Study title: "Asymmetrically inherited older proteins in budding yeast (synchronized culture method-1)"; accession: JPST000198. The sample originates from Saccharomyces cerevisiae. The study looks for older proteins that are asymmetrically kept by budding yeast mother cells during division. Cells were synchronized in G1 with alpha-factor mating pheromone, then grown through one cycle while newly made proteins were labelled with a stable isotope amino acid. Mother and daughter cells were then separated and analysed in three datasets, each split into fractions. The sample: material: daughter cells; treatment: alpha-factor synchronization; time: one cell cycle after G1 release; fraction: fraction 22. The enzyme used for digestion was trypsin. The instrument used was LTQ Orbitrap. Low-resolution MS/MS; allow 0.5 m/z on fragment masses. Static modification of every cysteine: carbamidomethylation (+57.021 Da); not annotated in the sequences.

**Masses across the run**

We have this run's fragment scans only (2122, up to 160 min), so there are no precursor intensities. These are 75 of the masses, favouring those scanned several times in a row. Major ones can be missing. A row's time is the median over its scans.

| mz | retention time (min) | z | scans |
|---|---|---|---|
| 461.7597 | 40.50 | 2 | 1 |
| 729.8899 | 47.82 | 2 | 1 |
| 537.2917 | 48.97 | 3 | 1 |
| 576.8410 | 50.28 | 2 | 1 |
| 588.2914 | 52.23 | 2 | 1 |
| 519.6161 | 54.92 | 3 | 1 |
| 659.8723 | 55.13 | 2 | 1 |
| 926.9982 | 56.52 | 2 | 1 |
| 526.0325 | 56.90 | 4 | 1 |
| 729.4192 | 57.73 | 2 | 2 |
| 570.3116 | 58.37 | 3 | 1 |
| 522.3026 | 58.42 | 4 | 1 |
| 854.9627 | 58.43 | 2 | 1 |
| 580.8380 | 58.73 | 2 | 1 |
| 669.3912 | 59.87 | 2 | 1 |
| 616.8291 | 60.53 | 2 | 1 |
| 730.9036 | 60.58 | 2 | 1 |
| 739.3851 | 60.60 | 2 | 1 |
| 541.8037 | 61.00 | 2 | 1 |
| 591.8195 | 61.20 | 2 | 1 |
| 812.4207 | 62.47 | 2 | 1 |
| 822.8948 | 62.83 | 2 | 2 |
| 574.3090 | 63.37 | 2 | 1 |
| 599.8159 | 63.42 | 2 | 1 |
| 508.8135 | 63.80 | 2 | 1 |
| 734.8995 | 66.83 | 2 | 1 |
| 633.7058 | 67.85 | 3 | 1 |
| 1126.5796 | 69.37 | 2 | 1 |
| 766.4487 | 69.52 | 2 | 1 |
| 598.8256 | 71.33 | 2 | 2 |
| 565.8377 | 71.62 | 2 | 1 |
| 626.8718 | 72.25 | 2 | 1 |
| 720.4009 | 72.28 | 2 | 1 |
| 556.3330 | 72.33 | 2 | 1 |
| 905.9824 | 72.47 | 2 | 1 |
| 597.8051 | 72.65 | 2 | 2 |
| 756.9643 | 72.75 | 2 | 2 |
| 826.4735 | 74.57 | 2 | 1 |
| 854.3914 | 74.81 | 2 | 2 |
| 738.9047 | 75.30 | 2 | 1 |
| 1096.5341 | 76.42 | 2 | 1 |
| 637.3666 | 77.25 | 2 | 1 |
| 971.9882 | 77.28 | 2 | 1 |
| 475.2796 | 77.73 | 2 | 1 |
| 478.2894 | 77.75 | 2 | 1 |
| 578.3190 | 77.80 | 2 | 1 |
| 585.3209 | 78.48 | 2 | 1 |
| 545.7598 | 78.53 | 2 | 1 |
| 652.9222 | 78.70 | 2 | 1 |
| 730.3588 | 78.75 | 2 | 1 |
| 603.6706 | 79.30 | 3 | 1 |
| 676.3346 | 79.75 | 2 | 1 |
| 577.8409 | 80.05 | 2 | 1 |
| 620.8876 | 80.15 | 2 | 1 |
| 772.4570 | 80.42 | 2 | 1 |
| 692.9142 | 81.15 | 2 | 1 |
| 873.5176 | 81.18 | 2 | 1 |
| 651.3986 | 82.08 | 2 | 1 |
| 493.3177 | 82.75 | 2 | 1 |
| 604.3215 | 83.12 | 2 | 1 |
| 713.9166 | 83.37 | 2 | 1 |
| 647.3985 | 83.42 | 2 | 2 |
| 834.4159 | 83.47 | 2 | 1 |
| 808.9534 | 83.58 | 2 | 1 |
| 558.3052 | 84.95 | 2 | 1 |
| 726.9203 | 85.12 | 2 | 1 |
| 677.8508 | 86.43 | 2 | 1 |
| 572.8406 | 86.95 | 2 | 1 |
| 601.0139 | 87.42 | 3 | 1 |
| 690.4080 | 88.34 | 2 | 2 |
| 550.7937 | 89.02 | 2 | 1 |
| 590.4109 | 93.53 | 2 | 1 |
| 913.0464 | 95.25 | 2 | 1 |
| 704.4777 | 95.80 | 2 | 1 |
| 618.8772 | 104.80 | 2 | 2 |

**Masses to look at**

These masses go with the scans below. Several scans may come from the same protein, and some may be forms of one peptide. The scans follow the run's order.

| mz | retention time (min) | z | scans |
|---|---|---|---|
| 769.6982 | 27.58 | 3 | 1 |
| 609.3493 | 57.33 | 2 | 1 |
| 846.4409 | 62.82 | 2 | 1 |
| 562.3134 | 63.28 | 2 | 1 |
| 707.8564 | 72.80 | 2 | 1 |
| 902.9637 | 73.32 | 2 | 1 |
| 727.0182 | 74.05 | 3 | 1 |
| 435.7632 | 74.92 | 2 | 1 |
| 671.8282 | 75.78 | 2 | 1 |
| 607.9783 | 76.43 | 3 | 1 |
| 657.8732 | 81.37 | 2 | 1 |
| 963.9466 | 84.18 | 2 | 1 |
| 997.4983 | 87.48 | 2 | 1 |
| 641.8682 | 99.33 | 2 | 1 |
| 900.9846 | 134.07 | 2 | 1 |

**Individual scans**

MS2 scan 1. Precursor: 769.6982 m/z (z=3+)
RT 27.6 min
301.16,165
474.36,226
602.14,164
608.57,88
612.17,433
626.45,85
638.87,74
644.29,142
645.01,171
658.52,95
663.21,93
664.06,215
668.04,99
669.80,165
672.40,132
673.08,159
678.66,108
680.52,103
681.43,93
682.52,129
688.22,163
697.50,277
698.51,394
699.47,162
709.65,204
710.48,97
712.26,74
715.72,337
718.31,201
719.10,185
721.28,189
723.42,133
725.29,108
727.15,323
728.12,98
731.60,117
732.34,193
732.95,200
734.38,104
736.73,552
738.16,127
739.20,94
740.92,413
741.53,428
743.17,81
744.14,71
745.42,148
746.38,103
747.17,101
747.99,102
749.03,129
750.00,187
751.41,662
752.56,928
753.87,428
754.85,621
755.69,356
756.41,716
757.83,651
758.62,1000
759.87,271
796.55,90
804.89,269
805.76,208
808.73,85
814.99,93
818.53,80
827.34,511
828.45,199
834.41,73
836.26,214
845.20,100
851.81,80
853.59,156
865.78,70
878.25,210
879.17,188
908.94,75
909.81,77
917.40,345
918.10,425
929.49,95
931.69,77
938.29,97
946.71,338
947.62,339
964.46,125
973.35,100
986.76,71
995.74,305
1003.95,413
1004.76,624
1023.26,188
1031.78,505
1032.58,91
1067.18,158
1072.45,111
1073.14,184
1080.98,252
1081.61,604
Ion assignments:
  301.16 b2
  474.36 y4
  608.57 b9++
  612.17 b14+++
  668.04 y11++
  672.40 b10++
  712.26 y6-H2O
  715.72 y17+++
  736.73 y12++
  740.92 b11++
  804.89 y13++
  818.53 b6-H2O
  827.34 y7
  828.45 y7 isotope
  836.26 b6
  853.59 b13++
  917.40 b14++
  964.46 y8
  973.35 b7
  1003.95 y16++
  1031.78 b16++
  1080.98 b17++
Proposed peptide: YHNHFHHNQQHPQQPMVK - confident

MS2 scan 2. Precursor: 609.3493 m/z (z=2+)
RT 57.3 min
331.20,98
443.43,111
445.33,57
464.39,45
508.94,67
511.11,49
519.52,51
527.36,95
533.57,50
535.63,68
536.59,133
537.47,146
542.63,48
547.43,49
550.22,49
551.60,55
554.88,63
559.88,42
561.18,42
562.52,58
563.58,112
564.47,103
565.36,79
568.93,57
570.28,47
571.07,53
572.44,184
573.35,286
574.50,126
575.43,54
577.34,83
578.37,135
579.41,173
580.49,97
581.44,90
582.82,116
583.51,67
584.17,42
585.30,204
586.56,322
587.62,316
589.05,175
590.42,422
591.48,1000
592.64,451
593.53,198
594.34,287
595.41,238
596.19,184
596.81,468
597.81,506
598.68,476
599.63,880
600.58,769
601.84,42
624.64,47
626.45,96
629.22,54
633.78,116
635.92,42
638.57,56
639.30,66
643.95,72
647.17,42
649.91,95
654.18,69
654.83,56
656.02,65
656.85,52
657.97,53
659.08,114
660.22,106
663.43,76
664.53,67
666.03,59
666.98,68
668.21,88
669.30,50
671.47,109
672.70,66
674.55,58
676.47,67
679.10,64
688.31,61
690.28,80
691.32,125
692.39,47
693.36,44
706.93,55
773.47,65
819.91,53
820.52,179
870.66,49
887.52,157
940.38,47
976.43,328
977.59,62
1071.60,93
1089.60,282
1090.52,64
Ion assignments:
  331.20 y3
  445.33 y4
  527.36 b5
  626.45 b6
  691.32 y6
  692.39 y6 isotope
  773.47 b7
  820.52 y7
  887.52 b8
  976.43 y9
  977.59 y9 isotope
  1071.60 b10
  1089.60 y10
  1090.52 y10 isotope
Proposed peptide: KLGVEVFNPSK - confident

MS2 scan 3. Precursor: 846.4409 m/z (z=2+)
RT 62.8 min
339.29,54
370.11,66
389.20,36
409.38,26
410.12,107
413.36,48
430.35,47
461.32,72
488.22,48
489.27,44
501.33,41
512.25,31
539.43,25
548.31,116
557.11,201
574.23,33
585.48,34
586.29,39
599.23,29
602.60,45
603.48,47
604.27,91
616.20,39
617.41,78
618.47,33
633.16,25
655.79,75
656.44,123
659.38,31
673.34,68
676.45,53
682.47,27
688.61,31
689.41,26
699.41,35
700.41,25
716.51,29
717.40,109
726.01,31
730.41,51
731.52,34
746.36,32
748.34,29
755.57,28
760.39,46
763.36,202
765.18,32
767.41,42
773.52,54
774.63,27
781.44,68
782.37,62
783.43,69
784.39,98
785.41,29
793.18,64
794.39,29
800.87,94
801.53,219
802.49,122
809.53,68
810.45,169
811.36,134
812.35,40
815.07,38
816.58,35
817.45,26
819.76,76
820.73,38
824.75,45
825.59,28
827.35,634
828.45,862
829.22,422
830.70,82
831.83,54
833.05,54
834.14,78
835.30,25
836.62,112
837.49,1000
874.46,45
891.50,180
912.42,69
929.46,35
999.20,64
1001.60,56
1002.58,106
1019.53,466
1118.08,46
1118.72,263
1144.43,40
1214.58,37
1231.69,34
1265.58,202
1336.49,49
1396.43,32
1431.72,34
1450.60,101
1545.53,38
Ion assignments:
  339.29 b3-NH3
  410.12 b4-NH3
  461.32 y4
  548.31 y5
  557.11 b5-NH3
  574.23 b5
  656.44 b6-NH3
  659.38 y6-NH3
  673.34 b6
  676.45 y6
  746.36 y7-NH3
  763.36 y7
  783.43 b7-H2O
  784.39 b7-NH3
  785.41 b7-NH3 isotope
  801.53 b7
  802.49 b7 isotope
  837.49 prec-H2O++
  874.46 y8-NH3
  891.50 y8
  912.42 b8-NH3
  929.46 b8
  1001.60 y9-H2O
  1002.58 y9-NH3
  1019.53 y9
  1118.72 y10
  1214.58 b11-NH3
  1231.69 b11
  1265.58 y11
  1431.72 b13
  1450.60 y13
Proposed peptide: QLNAFVQQSQSSLNK - confident

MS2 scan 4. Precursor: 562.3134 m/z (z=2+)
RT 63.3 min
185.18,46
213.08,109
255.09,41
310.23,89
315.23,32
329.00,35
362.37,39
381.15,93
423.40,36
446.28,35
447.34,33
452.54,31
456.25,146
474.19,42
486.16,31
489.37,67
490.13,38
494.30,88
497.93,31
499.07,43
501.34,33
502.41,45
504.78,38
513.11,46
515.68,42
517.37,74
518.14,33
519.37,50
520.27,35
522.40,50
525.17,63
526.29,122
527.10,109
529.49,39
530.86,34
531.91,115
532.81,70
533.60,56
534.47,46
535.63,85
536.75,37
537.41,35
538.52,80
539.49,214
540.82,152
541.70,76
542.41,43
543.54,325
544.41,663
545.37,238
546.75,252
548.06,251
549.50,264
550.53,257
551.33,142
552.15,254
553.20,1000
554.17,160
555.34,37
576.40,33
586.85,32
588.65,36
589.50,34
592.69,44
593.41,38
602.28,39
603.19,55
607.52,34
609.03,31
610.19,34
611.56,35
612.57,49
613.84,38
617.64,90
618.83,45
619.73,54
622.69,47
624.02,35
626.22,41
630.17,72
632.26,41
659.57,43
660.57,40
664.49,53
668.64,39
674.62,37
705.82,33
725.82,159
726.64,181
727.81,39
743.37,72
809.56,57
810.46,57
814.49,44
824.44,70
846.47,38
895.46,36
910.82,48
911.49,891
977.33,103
Ion assignments:
  185.18 a2
  213.08 b2
  310.23 y2
  381.15 y3
  456.25 y8++
  494.30 y4
  553.20 prec-H2O++
  593.41 y5
  630.17 b6
  743.37 b7
  814.49 b8
  824.44 y7
  911.49 y8
  977.33 b9
Proposed peptide: VISCAVLAYK - confident

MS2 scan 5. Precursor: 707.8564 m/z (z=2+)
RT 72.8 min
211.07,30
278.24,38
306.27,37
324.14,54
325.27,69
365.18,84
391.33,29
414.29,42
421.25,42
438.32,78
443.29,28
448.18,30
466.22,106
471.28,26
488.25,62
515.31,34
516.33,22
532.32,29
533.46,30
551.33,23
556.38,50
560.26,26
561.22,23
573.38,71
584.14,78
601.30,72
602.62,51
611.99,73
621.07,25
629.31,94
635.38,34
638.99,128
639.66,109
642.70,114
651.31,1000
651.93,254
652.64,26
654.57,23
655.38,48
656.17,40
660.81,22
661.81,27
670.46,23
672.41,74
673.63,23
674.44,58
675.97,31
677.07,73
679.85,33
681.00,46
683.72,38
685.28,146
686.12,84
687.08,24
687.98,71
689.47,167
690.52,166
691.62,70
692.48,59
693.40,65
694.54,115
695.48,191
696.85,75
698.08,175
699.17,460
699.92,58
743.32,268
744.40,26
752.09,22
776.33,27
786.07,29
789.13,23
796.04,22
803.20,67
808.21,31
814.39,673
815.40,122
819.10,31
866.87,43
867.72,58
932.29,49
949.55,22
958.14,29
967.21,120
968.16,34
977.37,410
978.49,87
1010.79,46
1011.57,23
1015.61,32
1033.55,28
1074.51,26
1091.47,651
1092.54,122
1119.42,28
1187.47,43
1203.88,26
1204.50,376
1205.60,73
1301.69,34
Ion assignments:
  211.07 b2
  278.24 y2
  306.27 b3-H2O
  324.14 b3
  365.18 y3
  421.25 b4-NH3
  438.32 b4
  448.18 y4-H2O
  466.22 y4
  573.38 a5
  601.30 b5
  629.31 y5
  651.31 y11++
  655.38 b6-NH3
  672.41 b6
  699.17 prec-H2O++
  743.32 y6
  744.40 y6 isotope
  814.39 y7
  815.40 y7 isotope
  949.55 b8
  977.37 y8
  978.49 y8 isotope
  1033.55 b9-NH3
  1074.51 y9-NH3
  1091.47 y9
  1092.54 y9 isotope
  1204.50 y10
  1205.60 y10 isotope
  1301.69 y11
Proposed peptide: LPLNYANYTSMK - confident

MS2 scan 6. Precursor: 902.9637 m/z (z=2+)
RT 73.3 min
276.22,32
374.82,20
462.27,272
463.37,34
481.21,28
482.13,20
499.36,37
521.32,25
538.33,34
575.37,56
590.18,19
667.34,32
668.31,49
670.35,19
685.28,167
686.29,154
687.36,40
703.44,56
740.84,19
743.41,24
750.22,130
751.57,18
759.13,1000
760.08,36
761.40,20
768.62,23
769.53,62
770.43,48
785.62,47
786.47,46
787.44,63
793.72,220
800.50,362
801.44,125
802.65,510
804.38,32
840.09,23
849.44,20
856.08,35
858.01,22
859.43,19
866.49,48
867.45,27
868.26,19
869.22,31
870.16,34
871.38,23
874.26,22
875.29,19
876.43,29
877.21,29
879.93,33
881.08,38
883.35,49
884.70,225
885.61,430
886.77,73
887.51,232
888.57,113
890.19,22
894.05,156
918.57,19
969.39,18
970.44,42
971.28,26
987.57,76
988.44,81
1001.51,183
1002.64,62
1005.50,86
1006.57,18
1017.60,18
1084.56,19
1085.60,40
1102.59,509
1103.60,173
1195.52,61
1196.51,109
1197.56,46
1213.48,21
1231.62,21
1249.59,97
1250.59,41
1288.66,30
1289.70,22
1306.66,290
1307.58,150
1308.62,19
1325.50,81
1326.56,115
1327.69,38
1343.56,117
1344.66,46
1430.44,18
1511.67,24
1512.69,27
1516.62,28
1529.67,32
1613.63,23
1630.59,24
Ion assignments:
  276.22 y2
  462.27 y4
  463.37 y4 isotope
  481.21 b5-H2O
  499.36 b5
  538.33 b6-H2O
  575.37 y5
  685.28 b7-H2O
  759.13 y14++
  787.44 b8-NH3
  793.72 y15-H2O++
  800.50 y7
  801.44 y7 isotope
  802.65 y15++
  804.38 b8
  887.51 y8
  888.57 y8 isotope
  894.05 prec-H2O++
  987.57 b10-H2O
  988.44 b10-NH3
  1001.51 y9
  1002.64 y9 isotope
  1005.50 b10
  1006.57 b10 isotope
  1102.59 y10
  1103.60 y10 isotope
  1213.48 b12-NH3
  1231.62 y11-H2O
  1249.59 y11
  1250.59 y11 isotope
  1288.66 y12-H2O
  1306.66 y12
  1307.58 y12 isotope
  1326.56 b13-NH3
  1327.69 b13-NH3 isotope
  1343.56 b13
  1344.66 b13 isotope
  1511.67 b15-H2O
  1512.69 b15-NH3
  1529.67 b15
Proposed peptide: SNSPIGFTNSPQISVTR - confident

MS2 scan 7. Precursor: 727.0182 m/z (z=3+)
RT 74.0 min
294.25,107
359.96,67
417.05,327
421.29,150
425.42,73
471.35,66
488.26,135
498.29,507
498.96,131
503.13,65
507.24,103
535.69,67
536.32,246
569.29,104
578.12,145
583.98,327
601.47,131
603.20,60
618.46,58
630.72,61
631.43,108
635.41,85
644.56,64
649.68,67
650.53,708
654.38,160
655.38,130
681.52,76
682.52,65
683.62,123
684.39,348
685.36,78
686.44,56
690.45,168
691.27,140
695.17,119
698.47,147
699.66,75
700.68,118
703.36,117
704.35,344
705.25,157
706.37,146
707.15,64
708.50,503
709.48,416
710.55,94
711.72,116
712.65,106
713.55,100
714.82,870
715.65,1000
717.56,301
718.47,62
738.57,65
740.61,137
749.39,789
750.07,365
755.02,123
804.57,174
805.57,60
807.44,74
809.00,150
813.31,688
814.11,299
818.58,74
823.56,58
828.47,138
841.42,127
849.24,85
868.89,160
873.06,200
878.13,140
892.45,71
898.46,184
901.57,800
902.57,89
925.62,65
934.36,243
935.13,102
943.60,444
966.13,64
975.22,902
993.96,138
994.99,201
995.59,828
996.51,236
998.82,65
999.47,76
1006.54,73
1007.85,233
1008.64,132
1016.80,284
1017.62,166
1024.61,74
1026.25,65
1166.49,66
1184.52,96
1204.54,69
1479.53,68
Ion assignments:
  421.29 y6++
  498.29 y8++
  583.98 b15+++ or b10-H2O++
  601.47 y15+++
  635.41 y10++
  650.53 y16+++
  654.38 a6
  684.39 y17+++
  700.68 y11++
  704.35 y5
  705.25 y5 isotope
  738.57 b13++
  749.39 y12++
  818.58 b14++
  841.42 y6
  873.06 y14++
  898.46 y7
  901.57 y15++
  975.22 y16++
  995.59 y8
  996.51 y8 isotope
  1006.54 b9-H2O
  1024.61 b9
  1166.49 b10-H2O
  1184.52 b10
Proposed peptide: ETFGLK(+6)PMNCPGHCLMFK(+6) - confident

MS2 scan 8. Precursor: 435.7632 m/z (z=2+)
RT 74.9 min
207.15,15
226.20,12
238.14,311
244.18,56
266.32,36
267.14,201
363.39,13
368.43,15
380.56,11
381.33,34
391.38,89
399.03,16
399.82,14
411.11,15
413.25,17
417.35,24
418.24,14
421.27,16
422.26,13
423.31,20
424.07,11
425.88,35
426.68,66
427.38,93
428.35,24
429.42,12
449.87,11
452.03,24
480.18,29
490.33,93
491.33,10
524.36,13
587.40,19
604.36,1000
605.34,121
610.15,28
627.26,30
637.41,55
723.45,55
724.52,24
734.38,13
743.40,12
Ion assignments:
  244.18 y2
  381.33 y3
  426.68 prec-H2O++
  490.33 b4
  491.33 b4 isotope
  627.26 b5
Proposed peptide: KITFHPK - unlikely

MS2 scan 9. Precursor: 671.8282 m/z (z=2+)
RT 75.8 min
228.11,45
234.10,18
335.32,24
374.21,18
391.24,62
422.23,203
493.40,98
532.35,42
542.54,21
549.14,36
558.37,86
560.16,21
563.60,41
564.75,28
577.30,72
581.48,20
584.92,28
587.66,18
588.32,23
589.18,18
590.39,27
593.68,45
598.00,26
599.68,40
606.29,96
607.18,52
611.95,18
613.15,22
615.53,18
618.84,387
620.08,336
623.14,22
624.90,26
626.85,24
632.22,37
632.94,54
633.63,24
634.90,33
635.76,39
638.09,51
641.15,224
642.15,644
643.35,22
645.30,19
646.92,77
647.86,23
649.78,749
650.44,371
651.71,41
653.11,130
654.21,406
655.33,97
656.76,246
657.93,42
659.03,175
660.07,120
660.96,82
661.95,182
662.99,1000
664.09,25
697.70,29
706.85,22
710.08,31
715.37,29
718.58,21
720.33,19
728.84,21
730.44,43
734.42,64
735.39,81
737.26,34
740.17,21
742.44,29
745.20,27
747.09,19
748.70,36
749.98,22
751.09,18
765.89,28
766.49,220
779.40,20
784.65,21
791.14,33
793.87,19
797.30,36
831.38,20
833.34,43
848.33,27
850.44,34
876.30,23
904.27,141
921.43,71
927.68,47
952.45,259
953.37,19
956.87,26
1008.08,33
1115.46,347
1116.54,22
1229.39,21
Ion assignments:
  228.11 b2
  234.10 y2
  335.32 y3
  374.21 b3-NH3
  391.24 b3
  422.23 y4
  493.40 y5
  558.37 y9++
  560.16 b4-NH3
  577.30 b4
  588.32 y6-H2O
  606.29 y6
  662.99 prec-H2O++
  737.26 b5
  766.49 y7
  833.34 b6-NH3
  850.44 b6
  904.27 b7-NH3
  921.43 b7
  952.45 y8
  953.37 y8 isotope
  1115.46 y9
  1116.54 y9 isotope
Proposed peptide: LNYWCLASTSK - confident

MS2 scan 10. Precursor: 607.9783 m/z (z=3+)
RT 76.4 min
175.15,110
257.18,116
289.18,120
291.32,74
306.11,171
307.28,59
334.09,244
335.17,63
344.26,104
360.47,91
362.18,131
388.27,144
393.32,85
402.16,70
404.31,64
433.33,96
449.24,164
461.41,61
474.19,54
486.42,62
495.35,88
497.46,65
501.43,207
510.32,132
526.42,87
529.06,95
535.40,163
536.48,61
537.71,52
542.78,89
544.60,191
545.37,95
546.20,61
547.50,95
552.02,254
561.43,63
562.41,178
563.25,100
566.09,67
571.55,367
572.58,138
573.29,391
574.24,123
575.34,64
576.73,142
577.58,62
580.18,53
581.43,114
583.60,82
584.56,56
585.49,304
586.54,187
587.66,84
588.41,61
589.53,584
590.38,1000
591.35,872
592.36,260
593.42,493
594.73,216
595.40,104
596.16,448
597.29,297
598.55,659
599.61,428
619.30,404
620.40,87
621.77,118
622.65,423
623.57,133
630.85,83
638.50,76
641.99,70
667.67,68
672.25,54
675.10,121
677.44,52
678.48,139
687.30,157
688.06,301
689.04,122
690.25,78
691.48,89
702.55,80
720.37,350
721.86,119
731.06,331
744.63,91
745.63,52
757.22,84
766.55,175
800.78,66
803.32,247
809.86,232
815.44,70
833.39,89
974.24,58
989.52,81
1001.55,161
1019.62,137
Ion assignments:
  257.18 b2
  291.32 y3
  344.26 a3 or y4-H2O
  362.18 y4
  402.16 b7++
  449.24 y5
  495.35 b8++
  510.32 y10++
  552.02 b9++
  562.41 y6
  593.42 b10-H2O++
  619.30 y7
  620.40 y7 isotope
  630.85 b11++
  672.25 b6-H2O
  687.30 b12++
  720.37 y8
  731.06 b13++
  766.55 b14++
  803.32 b7
  809.86 b15++
  815.44 y9-H2O
  833.39 y9
  989.52 b8
  1019.62 y10
Proposed peptide: KQDGCTIWLTGLSASGK - confident

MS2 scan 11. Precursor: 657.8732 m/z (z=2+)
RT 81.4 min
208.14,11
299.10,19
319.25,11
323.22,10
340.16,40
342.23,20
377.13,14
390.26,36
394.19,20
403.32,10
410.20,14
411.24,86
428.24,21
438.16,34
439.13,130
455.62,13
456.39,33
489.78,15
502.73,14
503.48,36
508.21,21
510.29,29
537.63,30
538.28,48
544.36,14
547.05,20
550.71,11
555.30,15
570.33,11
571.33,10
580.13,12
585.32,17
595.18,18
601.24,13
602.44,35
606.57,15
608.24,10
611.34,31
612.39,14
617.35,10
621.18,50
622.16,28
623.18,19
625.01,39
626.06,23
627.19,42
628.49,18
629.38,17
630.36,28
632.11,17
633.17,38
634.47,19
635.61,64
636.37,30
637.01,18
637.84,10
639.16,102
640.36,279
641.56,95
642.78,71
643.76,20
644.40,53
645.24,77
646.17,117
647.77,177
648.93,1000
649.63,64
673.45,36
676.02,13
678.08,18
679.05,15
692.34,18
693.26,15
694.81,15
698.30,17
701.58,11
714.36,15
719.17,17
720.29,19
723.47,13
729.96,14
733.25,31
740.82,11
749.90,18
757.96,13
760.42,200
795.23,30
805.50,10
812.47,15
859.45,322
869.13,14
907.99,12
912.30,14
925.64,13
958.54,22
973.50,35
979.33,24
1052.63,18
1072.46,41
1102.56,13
Ion assignments:
  340.16 b3-NH3
  390.26 y4
  428.24 a4
  438.16 b4-H2O
  439.13 b4-NH3
  456.39 b4
  503.48 y5
  538.28 b5-NH3
  602.44 y6
  648.93 prec-H2O++
  673.45 y7
  760.42 y8
  859.45 y9
  958.54 y10
Proposed peptide: QNNVVSAVIAATK - confident

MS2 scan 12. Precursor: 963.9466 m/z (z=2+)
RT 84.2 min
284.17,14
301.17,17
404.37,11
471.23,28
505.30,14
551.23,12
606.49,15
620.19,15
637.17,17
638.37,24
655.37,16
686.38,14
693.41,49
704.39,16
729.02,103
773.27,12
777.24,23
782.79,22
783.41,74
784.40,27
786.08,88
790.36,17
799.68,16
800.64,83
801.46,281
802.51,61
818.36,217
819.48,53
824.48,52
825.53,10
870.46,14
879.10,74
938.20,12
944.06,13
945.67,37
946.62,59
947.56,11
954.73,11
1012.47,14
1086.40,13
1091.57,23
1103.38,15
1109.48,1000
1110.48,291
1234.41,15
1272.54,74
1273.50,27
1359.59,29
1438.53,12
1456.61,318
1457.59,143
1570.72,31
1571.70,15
Ion assignments:
  471.23 b4
  505.30 y5
  551.23 b5-NH3
  638.37 b6-NH3
  693.41 y7
  729.02 y14++
  786.08 y15++
  801.46 b7-NH3
  802.51 b7-NH3 isotope
  818.36 b7
  819.48 b7 isotope
  824.48 y8
  825.53 y8 isotope
  879.10 y16++
  1091.57 y11-H2O
  1109.48 y11
  1110.48 y11 isotope
  1272.54 y12
  1273.50 y12 isotope
  1359.59 y13
  1456.61 y14
  1457.59 y14 isotope
  1570.72 y15
  1571.70 y15 isotope
Proposed peptide: GLWNPSYPGMMSTTGTAR - confident

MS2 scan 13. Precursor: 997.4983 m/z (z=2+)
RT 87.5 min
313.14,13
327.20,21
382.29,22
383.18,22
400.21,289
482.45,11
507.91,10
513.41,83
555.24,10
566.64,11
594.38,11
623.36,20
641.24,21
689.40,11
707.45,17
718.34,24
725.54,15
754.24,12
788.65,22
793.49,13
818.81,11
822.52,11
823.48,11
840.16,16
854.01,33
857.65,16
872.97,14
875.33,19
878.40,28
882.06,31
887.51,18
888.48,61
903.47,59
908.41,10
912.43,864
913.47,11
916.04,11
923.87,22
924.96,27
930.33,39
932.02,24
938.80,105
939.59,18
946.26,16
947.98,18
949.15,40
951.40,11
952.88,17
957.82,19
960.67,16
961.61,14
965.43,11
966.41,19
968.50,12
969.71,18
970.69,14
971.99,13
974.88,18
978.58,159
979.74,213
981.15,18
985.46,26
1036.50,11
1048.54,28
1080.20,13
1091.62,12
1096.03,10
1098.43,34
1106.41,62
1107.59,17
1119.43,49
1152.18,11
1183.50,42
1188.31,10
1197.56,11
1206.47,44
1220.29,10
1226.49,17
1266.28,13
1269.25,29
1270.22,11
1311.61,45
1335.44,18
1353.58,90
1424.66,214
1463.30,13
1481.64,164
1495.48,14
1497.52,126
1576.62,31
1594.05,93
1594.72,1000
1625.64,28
Ion assignments:
  382.29 y4-H2O
  383.18 y4-NH3
  400.21 y4
  513.41 y5
  641.24 y6
  882.06 b16++
  888.48 b8
  903.47 y16-H2O++
  912.43 y16++
  938.80 b17++ or y17-H2O++
  1048.54 b9
  1106.41 y10
  1107.59 y10 isotope
  1119.43 b10
  1206.47 b11
  1353.58 b12
  1481.64 b13
  1497.52 y13
  1576.62 b14-H2O
  1594.72 b14
  1625.64 y14
Proposed peptide: VAPTKPMYCASFQLPANV - confident

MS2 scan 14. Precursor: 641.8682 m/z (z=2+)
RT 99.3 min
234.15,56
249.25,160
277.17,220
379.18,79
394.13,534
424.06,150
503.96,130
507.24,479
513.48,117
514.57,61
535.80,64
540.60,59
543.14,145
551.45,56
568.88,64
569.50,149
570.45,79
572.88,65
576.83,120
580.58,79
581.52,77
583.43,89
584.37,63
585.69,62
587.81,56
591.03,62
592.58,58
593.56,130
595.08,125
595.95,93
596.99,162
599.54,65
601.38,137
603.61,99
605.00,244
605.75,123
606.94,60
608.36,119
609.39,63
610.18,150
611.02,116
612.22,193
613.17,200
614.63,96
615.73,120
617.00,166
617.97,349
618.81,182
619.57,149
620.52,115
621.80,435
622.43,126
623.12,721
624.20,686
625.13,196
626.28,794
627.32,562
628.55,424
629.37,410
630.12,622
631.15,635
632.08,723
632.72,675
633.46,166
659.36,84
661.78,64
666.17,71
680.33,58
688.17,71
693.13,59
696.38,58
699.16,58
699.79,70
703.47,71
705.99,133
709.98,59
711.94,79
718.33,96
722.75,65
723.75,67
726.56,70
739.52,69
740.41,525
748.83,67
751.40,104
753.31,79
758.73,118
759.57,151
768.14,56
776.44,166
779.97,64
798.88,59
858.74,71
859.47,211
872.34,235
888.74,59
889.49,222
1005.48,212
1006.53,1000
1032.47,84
Ion assignments: nothing assigned
Proposed peptide: none found

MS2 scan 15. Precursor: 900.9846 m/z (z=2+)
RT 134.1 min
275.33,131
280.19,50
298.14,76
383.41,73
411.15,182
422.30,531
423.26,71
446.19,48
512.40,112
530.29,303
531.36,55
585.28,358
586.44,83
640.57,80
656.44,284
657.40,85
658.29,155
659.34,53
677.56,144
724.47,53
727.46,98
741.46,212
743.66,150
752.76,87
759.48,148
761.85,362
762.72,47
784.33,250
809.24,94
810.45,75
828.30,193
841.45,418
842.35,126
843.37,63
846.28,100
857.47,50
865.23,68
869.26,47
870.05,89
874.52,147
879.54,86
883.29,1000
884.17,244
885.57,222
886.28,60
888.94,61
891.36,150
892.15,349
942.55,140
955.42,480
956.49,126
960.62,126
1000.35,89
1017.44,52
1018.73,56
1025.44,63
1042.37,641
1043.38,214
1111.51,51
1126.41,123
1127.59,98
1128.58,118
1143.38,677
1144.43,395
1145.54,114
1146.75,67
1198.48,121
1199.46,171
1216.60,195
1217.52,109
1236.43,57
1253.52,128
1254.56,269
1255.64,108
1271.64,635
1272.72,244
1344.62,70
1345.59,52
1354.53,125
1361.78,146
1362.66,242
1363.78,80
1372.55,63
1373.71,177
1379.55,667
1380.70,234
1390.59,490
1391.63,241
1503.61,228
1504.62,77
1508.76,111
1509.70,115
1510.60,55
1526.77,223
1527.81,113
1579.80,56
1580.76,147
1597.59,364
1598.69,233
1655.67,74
Ion assignments: nothing assigned
Proposed peptide: unassigned

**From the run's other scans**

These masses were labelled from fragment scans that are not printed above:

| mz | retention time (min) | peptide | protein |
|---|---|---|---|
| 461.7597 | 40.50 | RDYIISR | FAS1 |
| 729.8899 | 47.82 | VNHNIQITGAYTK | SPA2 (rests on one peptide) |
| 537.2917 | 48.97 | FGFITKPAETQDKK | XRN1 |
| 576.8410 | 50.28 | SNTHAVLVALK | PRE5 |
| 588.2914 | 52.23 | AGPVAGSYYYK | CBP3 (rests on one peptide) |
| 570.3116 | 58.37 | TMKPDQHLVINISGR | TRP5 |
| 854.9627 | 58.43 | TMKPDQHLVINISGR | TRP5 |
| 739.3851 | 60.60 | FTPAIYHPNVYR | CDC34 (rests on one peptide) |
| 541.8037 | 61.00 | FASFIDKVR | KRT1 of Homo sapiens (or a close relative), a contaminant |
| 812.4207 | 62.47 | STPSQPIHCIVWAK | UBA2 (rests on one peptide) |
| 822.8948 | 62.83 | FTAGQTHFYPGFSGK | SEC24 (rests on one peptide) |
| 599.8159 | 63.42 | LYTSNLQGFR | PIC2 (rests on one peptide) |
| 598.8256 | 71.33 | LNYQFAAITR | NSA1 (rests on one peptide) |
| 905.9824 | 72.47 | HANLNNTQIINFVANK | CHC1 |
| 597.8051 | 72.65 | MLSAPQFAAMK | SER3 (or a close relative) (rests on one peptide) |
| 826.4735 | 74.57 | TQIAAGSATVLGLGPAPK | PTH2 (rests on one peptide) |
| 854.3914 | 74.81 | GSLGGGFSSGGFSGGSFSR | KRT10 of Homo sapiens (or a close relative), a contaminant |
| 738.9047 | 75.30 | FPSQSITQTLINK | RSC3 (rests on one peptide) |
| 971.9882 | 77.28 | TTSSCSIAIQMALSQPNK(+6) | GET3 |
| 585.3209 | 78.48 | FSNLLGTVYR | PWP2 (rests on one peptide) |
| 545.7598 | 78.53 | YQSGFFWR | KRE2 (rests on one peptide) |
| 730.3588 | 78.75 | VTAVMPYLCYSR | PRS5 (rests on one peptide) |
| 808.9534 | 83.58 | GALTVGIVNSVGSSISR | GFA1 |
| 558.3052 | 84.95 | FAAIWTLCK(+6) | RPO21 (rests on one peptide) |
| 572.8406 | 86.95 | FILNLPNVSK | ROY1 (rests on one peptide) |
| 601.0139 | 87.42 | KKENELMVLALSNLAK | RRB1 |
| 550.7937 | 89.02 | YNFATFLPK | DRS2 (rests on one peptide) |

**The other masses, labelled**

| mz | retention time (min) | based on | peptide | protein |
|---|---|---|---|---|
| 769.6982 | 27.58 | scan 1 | YHNHFHHNQQHPQQPMVK | SRO9 |
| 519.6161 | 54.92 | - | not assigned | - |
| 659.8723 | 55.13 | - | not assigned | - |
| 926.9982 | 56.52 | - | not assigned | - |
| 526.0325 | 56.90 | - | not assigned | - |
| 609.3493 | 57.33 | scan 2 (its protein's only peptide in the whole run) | KLGVEVFNPSK | BDH1 (rests on one peptide) |
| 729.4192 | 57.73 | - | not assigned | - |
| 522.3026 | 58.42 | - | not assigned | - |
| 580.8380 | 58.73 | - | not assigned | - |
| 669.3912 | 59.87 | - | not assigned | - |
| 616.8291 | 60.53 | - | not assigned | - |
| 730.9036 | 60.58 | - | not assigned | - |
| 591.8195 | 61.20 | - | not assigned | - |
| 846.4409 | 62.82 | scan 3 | QLNAFVQQSQSSLNK | COG4 |
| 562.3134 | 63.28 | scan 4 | VISCAVLAYK | APL6 |
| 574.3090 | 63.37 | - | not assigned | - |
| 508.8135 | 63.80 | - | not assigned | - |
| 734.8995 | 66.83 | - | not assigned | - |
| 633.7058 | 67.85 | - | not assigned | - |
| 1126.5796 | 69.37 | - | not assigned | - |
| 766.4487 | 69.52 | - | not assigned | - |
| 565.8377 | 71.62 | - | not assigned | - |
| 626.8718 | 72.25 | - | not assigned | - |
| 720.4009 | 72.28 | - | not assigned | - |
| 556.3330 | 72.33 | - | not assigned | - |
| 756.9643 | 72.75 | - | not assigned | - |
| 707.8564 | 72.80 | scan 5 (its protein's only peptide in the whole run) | LPLNYANYTSMK | SEC12 (rests on one peptide) |
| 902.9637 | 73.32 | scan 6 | SNSPIGFTNSPQISVTR | SMC2 |
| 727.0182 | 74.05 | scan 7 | ETFGLK(+6)PMNCPGHCLMFK(+6) | THS1 |
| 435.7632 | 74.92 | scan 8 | KITFHPK (only a guess) | SMC2, if the peptide is right |
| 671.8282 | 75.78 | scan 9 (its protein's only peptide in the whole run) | LNYWCLASTSK | APM3 (rests on one peptide) |
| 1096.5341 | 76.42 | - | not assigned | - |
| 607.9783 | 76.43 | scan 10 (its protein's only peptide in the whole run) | KQDGCTIWLTGLSASGK | MET14 (rests on one peptide) |
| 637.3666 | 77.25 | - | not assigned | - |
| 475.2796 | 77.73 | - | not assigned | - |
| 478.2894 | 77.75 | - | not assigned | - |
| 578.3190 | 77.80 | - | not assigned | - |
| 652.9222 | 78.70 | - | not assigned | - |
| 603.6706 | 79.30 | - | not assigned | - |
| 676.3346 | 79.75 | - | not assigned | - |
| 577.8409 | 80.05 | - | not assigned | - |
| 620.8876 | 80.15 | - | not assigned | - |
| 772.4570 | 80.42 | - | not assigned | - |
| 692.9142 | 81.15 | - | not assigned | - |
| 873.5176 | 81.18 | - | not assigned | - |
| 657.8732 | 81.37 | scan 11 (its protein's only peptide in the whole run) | QNNVVSAVIAATK | VSB1 (rests on one peptide) |
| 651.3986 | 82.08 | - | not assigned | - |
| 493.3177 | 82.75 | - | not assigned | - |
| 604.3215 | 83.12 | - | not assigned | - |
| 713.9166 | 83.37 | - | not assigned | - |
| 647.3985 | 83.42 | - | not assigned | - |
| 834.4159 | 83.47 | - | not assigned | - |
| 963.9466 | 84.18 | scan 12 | GLWNPSYPGMMSTTGTAR | NUP192 |
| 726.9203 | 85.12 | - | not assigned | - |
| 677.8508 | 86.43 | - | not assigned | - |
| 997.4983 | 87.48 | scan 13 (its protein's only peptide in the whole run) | VAPTKPMYCASFQLPANV | TRM5 (rests on one peptide) |
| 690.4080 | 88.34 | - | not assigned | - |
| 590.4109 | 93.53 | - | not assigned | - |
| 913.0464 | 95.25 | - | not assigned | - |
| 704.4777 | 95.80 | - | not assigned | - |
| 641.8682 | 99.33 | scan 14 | not assigned | - |
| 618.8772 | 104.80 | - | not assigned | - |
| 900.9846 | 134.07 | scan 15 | not assigned | - |